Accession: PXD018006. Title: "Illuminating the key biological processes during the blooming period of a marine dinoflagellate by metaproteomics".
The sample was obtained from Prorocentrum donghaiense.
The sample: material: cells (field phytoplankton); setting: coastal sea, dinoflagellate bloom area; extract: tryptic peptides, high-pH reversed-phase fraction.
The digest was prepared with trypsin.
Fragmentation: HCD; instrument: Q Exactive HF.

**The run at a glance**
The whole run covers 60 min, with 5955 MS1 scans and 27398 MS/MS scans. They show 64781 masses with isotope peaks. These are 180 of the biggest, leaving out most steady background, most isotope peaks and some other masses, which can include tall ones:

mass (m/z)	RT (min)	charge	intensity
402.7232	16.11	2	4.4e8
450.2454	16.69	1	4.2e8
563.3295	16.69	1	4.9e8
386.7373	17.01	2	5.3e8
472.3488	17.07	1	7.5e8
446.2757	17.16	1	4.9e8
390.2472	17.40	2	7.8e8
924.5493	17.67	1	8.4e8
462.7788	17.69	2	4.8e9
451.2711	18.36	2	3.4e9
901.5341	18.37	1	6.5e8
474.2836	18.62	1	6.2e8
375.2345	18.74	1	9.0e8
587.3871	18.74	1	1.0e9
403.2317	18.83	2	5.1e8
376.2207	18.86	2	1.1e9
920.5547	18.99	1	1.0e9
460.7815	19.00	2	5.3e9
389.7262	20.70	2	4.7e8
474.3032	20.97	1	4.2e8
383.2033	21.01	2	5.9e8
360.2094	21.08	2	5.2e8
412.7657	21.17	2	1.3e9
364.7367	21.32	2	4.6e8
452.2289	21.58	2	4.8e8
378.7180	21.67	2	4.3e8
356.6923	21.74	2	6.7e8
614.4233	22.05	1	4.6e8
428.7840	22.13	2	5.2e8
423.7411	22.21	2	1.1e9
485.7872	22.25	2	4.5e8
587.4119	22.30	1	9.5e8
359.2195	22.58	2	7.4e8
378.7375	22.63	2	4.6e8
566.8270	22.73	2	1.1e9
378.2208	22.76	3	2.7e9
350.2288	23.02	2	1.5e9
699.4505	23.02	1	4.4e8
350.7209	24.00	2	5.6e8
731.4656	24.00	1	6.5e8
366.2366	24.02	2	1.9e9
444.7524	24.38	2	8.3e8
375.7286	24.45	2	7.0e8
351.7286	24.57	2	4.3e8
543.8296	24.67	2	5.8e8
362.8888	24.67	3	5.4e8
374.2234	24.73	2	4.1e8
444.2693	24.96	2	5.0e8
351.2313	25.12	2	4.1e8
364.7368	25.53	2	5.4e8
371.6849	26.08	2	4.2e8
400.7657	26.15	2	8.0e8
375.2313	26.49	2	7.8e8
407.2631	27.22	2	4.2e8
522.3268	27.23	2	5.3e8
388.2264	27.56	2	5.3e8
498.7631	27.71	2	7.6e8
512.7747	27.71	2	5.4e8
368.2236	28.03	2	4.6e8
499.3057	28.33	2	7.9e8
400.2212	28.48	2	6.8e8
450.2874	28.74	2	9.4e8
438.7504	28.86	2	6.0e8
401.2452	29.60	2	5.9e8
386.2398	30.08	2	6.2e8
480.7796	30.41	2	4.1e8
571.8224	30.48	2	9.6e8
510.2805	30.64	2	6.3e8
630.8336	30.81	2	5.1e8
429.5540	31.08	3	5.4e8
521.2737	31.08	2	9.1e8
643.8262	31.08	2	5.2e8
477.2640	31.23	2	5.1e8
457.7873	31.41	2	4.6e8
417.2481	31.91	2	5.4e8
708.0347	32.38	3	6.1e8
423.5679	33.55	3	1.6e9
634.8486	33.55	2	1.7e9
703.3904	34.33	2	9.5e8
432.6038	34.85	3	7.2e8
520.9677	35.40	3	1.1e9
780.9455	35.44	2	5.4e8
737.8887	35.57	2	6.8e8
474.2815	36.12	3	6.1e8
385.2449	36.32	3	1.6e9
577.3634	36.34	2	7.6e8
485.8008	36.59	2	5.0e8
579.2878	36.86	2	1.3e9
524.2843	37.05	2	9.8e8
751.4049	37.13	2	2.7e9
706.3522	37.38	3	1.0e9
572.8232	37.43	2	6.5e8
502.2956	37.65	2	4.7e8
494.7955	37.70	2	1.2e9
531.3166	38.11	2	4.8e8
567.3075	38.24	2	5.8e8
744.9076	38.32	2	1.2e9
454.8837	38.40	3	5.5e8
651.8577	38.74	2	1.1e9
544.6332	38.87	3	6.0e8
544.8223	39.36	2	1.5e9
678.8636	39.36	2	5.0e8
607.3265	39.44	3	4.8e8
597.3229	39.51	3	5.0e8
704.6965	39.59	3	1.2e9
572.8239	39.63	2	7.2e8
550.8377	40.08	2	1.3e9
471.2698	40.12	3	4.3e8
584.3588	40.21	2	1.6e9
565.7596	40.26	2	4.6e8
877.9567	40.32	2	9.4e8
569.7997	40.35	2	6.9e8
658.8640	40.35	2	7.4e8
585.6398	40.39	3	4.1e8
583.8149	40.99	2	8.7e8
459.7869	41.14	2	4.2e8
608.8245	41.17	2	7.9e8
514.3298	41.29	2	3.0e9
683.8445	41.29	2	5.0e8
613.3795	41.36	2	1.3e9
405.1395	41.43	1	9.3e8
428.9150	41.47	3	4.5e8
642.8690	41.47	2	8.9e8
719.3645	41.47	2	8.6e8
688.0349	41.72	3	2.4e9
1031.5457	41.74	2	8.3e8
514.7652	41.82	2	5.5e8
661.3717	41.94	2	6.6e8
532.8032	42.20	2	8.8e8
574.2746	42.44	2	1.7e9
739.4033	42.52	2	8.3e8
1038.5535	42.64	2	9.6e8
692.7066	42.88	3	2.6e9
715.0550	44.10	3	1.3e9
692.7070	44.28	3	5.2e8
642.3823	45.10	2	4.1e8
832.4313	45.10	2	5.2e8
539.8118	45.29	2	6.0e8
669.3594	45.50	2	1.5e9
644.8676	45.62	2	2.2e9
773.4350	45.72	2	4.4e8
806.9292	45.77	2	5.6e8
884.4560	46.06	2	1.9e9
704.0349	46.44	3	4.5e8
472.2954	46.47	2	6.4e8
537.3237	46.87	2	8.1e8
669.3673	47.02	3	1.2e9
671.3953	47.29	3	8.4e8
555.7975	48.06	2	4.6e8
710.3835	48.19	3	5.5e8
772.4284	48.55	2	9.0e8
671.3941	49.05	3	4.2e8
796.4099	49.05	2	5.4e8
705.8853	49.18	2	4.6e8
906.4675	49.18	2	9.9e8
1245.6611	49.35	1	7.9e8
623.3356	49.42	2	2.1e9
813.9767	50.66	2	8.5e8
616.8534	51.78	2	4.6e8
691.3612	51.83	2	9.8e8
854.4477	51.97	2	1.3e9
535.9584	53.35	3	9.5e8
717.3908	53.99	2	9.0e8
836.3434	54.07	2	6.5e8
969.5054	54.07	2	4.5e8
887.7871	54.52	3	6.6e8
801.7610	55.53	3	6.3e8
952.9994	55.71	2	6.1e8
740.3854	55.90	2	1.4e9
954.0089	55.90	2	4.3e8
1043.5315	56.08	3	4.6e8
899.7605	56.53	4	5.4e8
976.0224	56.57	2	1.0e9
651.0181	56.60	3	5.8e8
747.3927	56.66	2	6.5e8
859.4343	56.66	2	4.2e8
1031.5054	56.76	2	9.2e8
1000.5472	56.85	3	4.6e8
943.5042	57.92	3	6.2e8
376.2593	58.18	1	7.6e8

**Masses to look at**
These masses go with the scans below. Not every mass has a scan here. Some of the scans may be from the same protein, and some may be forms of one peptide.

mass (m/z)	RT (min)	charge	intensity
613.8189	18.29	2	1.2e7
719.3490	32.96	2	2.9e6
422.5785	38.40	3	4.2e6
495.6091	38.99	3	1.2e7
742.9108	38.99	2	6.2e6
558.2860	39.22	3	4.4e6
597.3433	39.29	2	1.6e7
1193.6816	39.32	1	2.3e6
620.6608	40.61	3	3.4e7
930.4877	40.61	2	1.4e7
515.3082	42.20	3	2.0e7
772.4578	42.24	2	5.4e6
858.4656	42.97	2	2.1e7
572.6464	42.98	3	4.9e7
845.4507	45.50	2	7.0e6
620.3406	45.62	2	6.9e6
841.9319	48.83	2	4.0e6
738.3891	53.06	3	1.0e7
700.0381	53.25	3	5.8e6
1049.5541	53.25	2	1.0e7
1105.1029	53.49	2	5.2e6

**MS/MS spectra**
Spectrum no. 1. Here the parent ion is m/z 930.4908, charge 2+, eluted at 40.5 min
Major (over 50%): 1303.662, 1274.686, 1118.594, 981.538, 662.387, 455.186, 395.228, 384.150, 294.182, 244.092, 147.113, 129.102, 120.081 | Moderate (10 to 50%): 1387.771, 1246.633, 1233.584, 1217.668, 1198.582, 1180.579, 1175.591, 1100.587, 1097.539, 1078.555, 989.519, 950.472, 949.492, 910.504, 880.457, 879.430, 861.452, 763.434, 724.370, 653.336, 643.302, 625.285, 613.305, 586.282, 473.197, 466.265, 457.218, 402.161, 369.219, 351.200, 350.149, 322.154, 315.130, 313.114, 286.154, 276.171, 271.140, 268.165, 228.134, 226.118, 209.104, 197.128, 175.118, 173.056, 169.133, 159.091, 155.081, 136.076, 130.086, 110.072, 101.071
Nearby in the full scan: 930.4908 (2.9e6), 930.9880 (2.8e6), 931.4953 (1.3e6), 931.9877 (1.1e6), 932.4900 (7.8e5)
Leading candidate: DGAASALGVHAFTPVAAFR with an M+2 precursor (confidence 99%)
Identified fragments:
244.092	b3
384.150	b5-H2O
120.081	immonium F
455.186	b6-H2O
473.197	b6
315.130	b4
879.430	b10
1198.582	b13
457.218	int HAFT
950.472	b11
1097.539	b12
643.302	b8
175.118	y1
173.056	b2
110.072	immonium H
268.165	int PVA
402.161	b5
586.282	b7
1180.579	b13-H2O

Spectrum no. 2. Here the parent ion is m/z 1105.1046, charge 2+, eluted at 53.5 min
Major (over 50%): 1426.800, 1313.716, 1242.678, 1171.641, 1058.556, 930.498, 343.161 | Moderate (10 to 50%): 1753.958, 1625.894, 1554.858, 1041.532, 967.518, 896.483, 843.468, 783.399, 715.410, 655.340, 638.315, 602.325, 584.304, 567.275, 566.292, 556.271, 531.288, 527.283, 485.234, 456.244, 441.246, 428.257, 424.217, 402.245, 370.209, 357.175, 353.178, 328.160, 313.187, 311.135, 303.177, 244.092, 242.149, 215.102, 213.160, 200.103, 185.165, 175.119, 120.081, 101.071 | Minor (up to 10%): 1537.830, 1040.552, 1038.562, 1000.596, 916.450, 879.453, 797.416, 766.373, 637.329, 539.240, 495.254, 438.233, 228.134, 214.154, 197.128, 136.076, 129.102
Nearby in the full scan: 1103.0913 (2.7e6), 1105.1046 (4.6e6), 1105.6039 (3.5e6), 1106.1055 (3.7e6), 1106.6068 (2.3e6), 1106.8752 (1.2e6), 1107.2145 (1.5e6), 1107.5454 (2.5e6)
Leading candidate: LQE(+14.02)QAAQLAAIRQQQLTD(+14.02)R (confidence 60%); else LQE(+14.02)QAAQLAAIR(+14.02)QQQLTDR (confidence 30%)
Identified fragments for the first candidate:
1313.716	y11
343.161	int E(+14.02)QA
1242.678	y10
1171.641	y9
1058.556	y8
1426.800	y12
1625.894	y14
175.119	y1
1554.858	y13
242.149	b2
101.071	immonium Q
655.340	b6
584.304	b5
313.187	int AQL
896.483	b8
783.399	b7
638.315	b6-NH3
200.103	int QA
567.275	b5-NH3
566.292	b5-H2O
1041.532	y8-NH3
370.209	int QQL
967.518	b9
1038.562	b10
1537.830	y13-NH3
495.254	b4-H2O
766.373	b7-NH3
879.453	b8-NH3
637.329	b6-H2O
214.154	a2
1040.552	y8-H2O

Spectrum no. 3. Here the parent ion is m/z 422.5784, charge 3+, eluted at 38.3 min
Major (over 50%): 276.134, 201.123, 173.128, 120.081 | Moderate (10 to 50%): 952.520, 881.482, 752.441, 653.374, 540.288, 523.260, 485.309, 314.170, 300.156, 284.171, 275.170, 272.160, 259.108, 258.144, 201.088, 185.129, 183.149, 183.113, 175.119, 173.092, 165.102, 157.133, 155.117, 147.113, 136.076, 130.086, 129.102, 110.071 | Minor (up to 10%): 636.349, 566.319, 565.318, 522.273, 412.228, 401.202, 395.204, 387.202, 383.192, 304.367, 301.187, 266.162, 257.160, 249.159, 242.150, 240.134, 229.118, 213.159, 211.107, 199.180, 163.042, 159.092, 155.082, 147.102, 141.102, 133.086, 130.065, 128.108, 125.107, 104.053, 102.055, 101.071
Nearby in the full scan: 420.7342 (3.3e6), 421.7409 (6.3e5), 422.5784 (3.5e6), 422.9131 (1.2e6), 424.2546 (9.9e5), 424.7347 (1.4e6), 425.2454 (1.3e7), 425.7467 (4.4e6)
Leading candidate: LSLAEVLQQHK (confidence 99%)
Identified fragments:
173.128	a2
201.123	b2
147.113	y1
129.102	y1-H2O
653.374	y5
201.088	int AE
130.086	y1-NH3
185.129	int LA
110.071	immonium H
952.520	y8
284.171	y2
752.441	y6
157.133	int LA-CO
881.482	y7
173.092	int AE-CO
523.260	y4-NH3
540.288	y4
183.113	b2-H2O
300.156	int AEV
272.160	int SLA
314.170	int LAE
266.162	y2-H2O
101.071	immonium Q
242.150	int LQ
229.118	int EV
401.202	int SLAE
395.204	y3-NH3
102.055	immonium E
412.228	y3
211.107	int EV-H2O
213.159	int VL
636.349	y5-NH3

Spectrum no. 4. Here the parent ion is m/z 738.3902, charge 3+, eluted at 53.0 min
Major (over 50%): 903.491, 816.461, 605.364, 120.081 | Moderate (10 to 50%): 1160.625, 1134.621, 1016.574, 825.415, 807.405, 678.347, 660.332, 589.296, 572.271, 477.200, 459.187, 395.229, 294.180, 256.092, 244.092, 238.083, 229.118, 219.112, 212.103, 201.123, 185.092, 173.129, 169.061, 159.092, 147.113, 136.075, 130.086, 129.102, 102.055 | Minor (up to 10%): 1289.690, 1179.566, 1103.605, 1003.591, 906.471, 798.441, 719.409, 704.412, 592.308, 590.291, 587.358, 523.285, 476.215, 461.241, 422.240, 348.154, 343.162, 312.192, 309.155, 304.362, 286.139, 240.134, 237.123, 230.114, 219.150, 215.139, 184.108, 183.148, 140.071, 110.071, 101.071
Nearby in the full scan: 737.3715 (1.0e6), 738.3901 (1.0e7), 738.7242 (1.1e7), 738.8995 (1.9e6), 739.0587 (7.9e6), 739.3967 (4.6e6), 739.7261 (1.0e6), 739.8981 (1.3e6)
Leading candidate: QTYTIAFVEGSLSPNPITFK (confidence 50%); else QTYTIAFVEGSLSPNPLTFK (confidence 50%)
Identified fragments for the first candidate:
120.081	immonium F
816.461	y7
605.364	y5
903.491	y8
136.075	immonium Y
212.103	b2-H2O
102.055	immonium E
807.405	b7-H2O
660.332	b6-H2O
294.180	y2
147.113	y1
229.118	int VE
201.123	int SL
395.229	y3
678.347	b6
129.102	y1-H2O
185.092	int SP
1160.625	y11
825.415	b7
1016.574	y9
173.129	int SL-CO
219.112	int AF
477.200	b4-NH3
589.296	b5-H2O
130.086	y1-NH3
719.409	y6
906.471	b8-H2O
230.114	b2
312.192	int PIT
101.071	a1
587.358	y5-H2O
476.215	b4-H2O
286.139	int VEG
523.285	int PNPIT
590.291	b5-NH3
1103.605	y10
1289.690	y12
422.240	int PNPI
1179.566	b11-H2O
215.139	int TI
798.441	y7-H2O
309.155	int PNP

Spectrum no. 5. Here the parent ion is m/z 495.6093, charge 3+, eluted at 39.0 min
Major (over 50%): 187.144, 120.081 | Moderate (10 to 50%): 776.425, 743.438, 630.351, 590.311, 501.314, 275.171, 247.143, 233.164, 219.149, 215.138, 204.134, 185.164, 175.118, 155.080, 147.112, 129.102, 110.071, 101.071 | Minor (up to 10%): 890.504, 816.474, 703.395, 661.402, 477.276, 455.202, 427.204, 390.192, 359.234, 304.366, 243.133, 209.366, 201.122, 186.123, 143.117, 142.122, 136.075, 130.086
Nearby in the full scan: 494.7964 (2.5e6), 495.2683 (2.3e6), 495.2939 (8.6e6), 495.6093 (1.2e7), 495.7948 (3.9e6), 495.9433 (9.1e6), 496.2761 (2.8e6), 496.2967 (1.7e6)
Leading candidate: TLPGYHLLSLDAGK (confidence 99%)
Identified fragments:
187.144	a2
129.102	y1-H2O
147.112	y1
110.071	immonium H
275.171	y3
590.311	y6
215.138	b2
204.134	y2
455.202	int PGYH
703.395	y7
816.474	y8
130.086	y1-NH3
136.075	immonium Y
390.192	y4
186.123	y2-H2O
477.276	y9++

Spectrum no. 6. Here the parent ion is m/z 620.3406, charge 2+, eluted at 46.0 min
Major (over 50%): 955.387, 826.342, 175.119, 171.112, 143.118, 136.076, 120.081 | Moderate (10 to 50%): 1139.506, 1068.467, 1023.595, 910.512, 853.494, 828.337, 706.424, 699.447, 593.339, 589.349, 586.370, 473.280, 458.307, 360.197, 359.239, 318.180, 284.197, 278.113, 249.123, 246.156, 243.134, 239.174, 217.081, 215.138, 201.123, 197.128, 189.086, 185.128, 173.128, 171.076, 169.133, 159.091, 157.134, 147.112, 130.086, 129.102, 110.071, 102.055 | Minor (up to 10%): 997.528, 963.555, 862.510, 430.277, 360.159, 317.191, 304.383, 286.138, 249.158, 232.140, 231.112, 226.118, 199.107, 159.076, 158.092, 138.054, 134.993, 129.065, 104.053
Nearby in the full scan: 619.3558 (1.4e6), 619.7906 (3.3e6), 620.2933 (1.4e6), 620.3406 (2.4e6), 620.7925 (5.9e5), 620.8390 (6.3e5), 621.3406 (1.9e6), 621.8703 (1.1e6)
Leading candidate: TDLGFIYIAAR (confidence 99%)
Identified fragments:
120.081	immonium F
136.076	immonium Y
175.119	y1
910.512	y8
593.339	y5
217.081	b2
706.424	y6
246.156	y2
1023.595	y9
853.494	y7
189.086	a2
318.180	int LGF
158.092	y1-NH3
317.191	y3
430.277	y4
286.138	int DLG

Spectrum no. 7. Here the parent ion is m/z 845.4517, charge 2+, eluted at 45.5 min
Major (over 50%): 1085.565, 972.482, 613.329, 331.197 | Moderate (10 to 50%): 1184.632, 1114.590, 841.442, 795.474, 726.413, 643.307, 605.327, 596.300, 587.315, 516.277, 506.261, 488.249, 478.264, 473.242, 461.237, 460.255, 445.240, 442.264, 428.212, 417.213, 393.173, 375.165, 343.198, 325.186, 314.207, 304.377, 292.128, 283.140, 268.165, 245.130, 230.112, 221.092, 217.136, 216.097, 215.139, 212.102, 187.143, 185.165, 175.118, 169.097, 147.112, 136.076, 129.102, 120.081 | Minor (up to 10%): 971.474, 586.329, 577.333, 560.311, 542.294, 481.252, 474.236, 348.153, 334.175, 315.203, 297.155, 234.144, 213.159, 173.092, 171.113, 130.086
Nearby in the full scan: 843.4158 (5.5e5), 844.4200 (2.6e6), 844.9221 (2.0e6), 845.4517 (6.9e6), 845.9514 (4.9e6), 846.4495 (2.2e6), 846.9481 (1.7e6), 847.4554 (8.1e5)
Leading candidate: unidentified

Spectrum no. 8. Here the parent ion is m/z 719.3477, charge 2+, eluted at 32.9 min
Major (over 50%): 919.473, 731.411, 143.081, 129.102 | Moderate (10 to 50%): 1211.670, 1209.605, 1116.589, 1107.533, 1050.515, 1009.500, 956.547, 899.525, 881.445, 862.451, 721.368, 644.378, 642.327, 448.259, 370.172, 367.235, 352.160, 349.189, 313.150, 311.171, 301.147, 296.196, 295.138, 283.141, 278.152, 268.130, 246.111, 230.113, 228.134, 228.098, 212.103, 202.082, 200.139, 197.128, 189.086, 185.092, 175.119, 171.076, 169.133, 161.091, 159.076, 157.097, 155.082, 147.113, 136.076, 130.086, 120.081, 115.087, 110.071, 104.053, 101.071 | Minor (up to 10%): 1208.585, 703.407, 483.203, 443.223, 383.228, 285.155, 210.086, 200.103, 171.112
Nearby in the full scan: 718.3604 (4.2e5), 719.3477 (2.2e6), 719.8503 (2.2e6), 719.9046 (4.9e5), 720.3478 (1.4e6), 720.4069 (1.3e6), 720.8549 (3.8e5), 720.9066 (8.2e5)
Leading candidate: AASTGMGMSPVVAMK (confidence 99%)
Identified fragments:
919.473	y9
143.081	b2
129.102	y1-H2O
731.411	y7
644.378	y6
147.113	y1
349.189	y3
1107.533	y11
115.087	a2
448.259	y4
212.103	b3-H2O
104.053	immonium M
171.076	int ST-H2O
1050.515	y10
278.152	y2
230.113	b3
313.150	b4-H2O
130.086	y1-NH3
185.092	int SP
157.097	int SP-CO
862.451	y8
159.076	int AS
197.128	int PV
370.172	b5-H2O
189.086	int ST
161.091	int ST-CO
169.133	int PV-CO
367.235	int PVVA
296.196	int PVV
171.112	int VA
383.228	int SPVV
1208.585	y12

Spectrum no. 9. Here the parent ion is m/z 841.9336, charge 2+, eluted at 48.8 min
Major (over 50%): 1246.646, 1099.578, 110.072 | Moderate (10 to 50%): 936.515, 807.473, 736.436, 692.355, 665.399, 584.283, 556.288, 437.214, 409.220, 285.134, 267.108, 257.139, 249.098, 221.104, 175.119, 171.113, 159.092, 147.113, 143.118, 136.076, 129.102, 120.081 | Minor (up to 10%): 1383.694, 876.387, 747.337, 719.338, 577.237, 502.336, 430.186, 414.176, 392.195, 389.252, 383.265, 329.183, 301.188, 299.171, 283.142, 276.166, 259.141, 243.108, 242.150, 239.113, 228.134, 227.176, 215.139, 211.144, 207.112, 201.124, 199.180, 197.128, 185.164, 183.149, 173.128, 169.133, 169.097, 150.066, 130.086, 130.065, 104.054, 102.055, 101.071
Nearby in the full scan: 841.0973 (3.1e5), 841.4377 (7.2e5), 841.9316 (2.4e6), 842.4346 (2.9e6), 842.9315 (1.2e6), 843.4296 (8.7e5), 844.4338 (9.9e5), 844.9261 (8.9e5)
Leading candidate: unknown

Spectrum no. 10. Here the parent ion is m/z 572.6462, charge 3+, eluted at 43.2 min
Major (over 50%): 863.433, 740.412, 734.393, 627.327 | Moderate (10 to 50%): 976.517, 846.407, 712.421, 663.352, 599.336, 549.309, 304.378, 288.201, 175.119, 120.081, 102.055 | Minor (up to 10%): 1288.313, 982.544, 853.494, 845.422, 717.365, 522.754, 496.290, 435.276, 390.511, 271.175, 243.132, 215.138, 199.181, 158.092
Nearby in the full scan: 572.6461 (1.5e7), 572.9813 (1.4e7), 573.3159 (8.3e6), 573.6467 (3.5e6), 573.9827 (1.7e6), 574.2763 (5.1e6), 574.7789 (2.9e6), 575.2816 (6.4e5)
Leading candidate: IREPMILEANNFLR (confidence 99%)
Identified fragments:
740.412	b6
627.327	b5
734.393	y6
863.433	y7
712.421	a6
175.119	y1
102.055	immonium E
663.352	y5
599.336	a5
549.309	y4
976.517	y8
846.407	y7-NH3
120.081	immonium F
288.201	y2
853.494	b7
496.290	b4
215.138	int LE-CO
243.132	int LE
271.175	y2-NH3
982.544	b8
845.422	y7-H2O
435.276	y3
158.092	y1-NH3
717.365	y6-NH3

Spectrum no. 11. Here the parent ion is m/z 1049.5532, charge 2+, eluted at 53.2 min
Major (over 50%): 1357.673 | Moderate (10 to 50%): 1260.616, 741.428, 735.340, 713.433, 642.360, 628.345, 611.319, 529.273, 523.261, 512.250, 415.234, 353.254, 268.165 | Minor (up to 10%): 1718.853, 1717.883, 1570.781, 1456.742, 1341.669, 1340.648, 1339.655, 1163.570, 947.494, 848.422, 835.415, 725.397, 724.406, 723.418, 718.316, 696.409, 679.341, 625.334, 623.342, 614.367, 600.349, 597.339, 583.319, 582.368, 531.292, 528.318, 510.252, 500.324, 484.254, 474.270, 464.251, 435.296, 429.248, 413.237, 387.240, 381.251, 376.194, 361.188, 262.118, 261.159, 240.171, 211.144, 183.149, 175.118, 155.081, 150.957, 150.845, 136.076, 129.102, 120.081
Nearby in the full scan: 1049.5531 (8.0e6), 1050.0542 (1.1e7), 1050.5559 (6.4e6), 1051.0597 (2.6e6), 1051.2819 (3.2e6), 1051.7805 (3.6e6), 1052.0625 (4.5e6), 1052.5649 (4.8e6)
Leading candidate: VPGLFNIPPSEVIPDFSNR (confidence 99%)
Identified fragments:
1357.673	y12
628.345	b6
523.261	y4
268.165	int PGL
741.428	b7
735.340	y6
713.433	a7
415.234	int PGLF
642.360	int PGLFNI
529.273	int PGLFN
611.319	b6-NH3
1260.616	y11
600.349	a6
679.341	y12++
155.081	int PG
623.342	int PPSEVI
724.406	b7-NH3
262.118	int FN
1340.648	y12-NH3
183.149	int IP-CO
848.422	y7
120.081	immonium F
1163.570	y10
510.252	int PPSEV
947.494	y8
175.118	y1
211.144	int IP
1339.655	y12-H2O
376.194	y3
718.316	y6-NH3
261.159	int LF
723.418	b7-H2O

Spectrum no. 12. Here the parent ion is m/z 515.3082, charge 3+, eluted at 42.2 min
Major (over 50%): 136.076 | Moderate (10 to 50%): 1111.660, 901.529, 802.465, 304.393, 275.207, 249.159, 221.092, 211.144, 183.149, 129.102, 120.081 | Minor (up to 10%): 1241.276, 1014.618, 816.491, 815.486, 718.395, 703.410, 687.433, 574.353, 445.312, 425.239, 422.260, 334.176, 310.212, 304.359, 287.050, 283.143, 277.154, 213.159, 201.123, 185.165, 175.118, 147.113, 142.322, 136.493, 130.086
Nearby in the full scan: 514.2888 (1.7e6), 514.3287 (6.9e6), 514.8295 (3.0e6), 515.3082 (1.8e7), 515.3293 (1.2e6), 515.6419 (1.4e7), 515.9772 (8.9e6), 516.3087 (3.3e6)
Leading candidate: LYGVPLVDLEGIKK (confidence 99%)
Identified fragments:
136.076	immonium Y
129.102	y1-H2O
183.149	int PL-CO
249.159	a2
211.144	int PL
802.465	y7
1111.660	y10
901.529	y8
275.207	y2
221.092	int YG
147.113	y1
1014.618	y9
185.165	int LV-CO
445.312	y4
687.433	y6
130.086	y1-NH3
213.159	int LV
574.353	y5
277.154	b2
310.212	int VPL
425.239	int PLVD
334.176	b3

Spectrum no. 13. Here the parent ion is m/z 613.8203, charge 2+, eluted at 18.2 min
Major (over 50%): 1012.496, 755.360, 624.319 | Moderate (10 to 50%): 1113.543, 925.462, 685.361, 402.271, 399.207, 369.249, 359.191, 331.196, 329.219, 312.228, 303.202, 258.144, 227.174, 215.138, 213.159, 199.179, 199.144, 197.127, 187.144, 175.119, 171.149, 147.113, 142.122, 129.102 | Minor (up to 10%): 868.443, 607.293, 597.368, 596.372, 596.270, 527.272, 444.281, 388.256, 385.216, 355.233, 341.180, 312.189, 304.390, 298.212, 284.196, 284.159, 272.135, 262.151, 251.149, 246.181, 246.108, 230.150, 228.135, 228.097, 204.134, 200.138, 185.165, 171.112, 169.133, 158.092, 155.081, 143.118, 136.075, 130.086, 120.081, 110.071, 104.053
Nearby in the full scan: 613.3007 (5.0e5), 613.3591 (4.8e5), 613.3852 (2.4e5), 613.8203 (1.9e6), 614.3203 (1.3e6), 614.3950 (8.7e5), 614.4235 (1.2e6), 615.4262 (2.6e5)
Leading candidate: ITSGIMPQHSR (confidence 75%)
Identified fragments:
624.319	y5
1012.496	y9
755.360	y6
187.144	a2
175.119	y1
215.138	b2
258.144	int SGI
359.191	b4
925.462	y8
1113.543	y10
197.127	b2-H2O
331.196	a4
399.207	y3
262.151	y2
341.180	b4-H2O
868.443	y7
246.108	int TSG
110.071	immonium H
607.293	y5-NH3
228.097	int TSG-H2O
284.159	b3-H2O
158.092	y1-NH3
143.118	int GI-CO
527.272	y4
104.053	immonium M
171.112	int GI

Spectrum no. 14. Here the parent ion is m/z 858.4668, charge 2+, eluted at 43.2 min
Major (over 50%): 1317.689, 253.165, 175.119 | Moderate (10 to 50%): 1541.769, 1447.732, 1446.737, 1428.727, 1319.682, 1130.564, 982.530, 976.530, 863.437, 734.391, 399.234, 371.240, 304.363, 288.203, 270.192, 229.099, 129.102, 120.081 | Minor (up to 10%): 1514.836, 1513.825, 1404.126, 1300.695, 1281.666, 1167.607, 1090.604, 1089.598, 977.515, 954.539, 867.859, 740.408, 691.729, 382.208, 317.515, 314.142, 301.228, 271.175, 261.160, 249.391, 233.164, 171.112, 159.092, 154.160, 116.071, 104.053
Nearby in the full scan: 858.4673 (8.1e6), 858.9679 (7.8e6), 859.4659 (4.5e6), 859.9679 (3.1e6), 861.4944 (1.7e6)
Same neutral mass as scan 10, in a different charge state and at about the same time. The peaks in common include that scan's b6, b8, y1, y2, y6, y7 and y8.
Leading candidate: IREPMILEANNFLR (confidence 99%)
Identified fragments:
175.119	y1
253.165	b2-NH3
1317.689	y11
270.192	b2
734.391	y6
399.234	b3
976.530	y8
120.081	immonium F
371.240	a3
982.530	b8
1447.732	y12 13C
1446.737	y12
1428.727	b12
863.437	y7
288.203	y2
229.099	int PM
382.208	b3-NH3
1281.666	b11
233.164	int FL-CO
740.408	b6
1090.604	y9 13C
271.175	y2-NH3
954.539	a8
1089.598	y9
261.160	int FL
1167.607	b10
104.053	immonium M

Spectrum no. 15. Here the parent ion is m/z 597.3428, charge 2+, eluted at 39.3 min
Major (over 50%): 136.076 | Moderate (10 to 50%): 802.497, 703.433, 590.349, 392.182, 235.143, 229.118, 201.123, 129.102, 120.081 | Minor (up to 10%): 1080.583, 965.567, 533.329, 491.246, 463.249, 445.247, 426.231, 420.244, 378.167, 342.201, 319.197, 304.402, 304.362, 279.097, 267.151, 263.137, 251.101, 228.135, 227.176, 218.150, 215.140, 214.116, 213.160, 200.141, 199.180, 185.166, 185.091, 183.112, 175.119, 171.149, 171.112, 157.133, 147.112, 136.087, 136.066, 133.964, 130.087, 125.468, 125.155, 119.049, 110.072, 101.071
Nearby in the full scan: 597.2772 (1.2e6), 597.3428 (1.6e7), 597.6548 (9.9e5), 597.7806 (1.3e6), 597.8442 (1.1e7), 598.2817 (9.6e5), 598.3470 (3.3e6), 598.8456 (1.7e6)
Leading candidate: LDYVLGLTTAK (confidence 99%)
Identified fragments:
136.076	immonium Y
703.433	y7
590.349	y6
392.182	b3
235.143	int YV-CO
229.118	b2
802.497	y8
129.102	y1-H2O
201.123	a2
319.197	y3
965.567	y9
147.112	y1
420.244	y4
263.137	int YV
218.150	y2
1080.583	y10
279.097	int DY
378.167	int DYV
251.101	int DY-CO
491.246	b4
130.087	y1-NH3
213.160	int VL
200.141	y2-H2O
533.329	y5
171.112	int LG
185.166	int VL-CO
215.140	int LT

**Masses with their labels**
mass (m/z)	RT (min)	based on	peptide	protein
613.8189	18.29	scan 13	ITSGIMPQHSR (uncertain)	-
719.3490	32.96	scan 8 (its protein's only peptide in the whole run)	AASTGMGMSPVVAMK	DNA topoisomerase (A0ABN9X2B8) (rests on one peptide)
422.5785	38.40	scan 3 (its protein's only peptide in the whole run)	LSLAEVLQQHK	NADPH--hemoprotein reductase (A0ABN9XN74) (rests on one peptide)
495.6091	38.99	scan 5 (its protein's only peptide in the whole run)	TLPGYHLLSLDAGK	Uncharacterized protein (A0ABN9Q0G4) (rests on one peptide)
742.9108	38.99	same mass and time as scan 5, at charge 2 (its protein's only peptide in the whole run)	TLPGYHLLSLDAGK	Uncharacterized protein (A0ABN9Q0G4) (rests on one peptide)
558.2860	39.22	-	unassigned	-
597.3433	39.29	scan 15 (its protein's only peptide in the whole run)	LDYVLGLTTAK	40S ribosomal protein S9 (A0A7S2TB55) (rests on one peptide)
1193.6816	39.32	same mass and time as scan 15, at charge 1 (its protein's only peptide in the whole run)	LDYVLGLTTAK	40S ribosomal protein S9 (A0A7S2TB55) (rests on one peptide)
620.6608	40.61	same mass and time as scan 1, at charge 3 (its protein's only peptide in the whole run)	DGAASALGVHAFTPVAAFR with an M+2 precursor	SPX domain-containing protein (A0ABN9V3X8) (rests on one peptide)
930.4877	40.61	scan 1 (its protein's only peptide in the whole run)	DGAASALGVHAFTPVAAFR with an M+2 precursor	SPX domain-containing protein (A0ABN9V3X8) (rests on one peptide)
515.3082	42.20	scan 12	LYGVPLVDLEGIKK	ABC1 atypical kinase-like domain-containing protein (A0ABN9SW45)
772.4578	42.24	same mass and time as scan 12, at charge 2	LYGVPLVDLEGIKK	ABC1 atypical kinase-like domain-containing protein (A0ABN9SW45)
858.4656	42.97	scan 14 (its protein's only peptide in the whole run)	IREPMILEANNFLR	Protein kinase domain-containing protein (A0ABN9U7B0) (rests on one peptide)
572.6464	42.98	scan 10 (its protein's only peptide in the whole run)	IREPMILEANNFLR	Protein kinase domain-containing protein (A0ABN9U7B0) (rests on one peptide)
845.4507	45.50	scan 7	unassigned	-
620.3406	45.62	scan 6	TDLGFIYIAAR	ABC1 atypical kinase-like domain-containing protein (A0ABN9SW45)
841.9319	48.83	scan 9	unassigned	-
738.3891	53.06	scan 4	QTYTIAFVEGSLSPNPITFK (I or L uncertain)	Uncharacterized protein (A0ABN9PTQ1)
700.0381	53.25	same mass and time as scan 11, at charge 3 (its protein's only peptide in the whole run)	VPGLFNIPPSEVIPDFSNR	Uncharacterized protein (A0ABN9QGW5) (rests on one peptide)
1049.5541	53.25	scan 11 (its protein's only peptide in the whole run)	VPGLFNIPPSEVIPDFSNR	Uncharacterized protein (A0ABN9QGW5) (rests on one peptide)
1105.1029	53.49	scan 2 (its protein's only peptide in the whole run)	LQE(+14.02)QAAQLAAIRQQQLTD(+14.02)R (site uncertain)	PX domain-containing protein (A0ABN9SB10) (rests on one peptide)

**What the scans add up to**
- Scans 6 and 12: 2 peptides of ABC1 atypical kinase-like domain-containing protein (PCOR1329_LOCUS33145, A0ABN9SW45, Prorocentrum cordatum). These scans cover residues 247-257 and 332-345 of its 560 residues.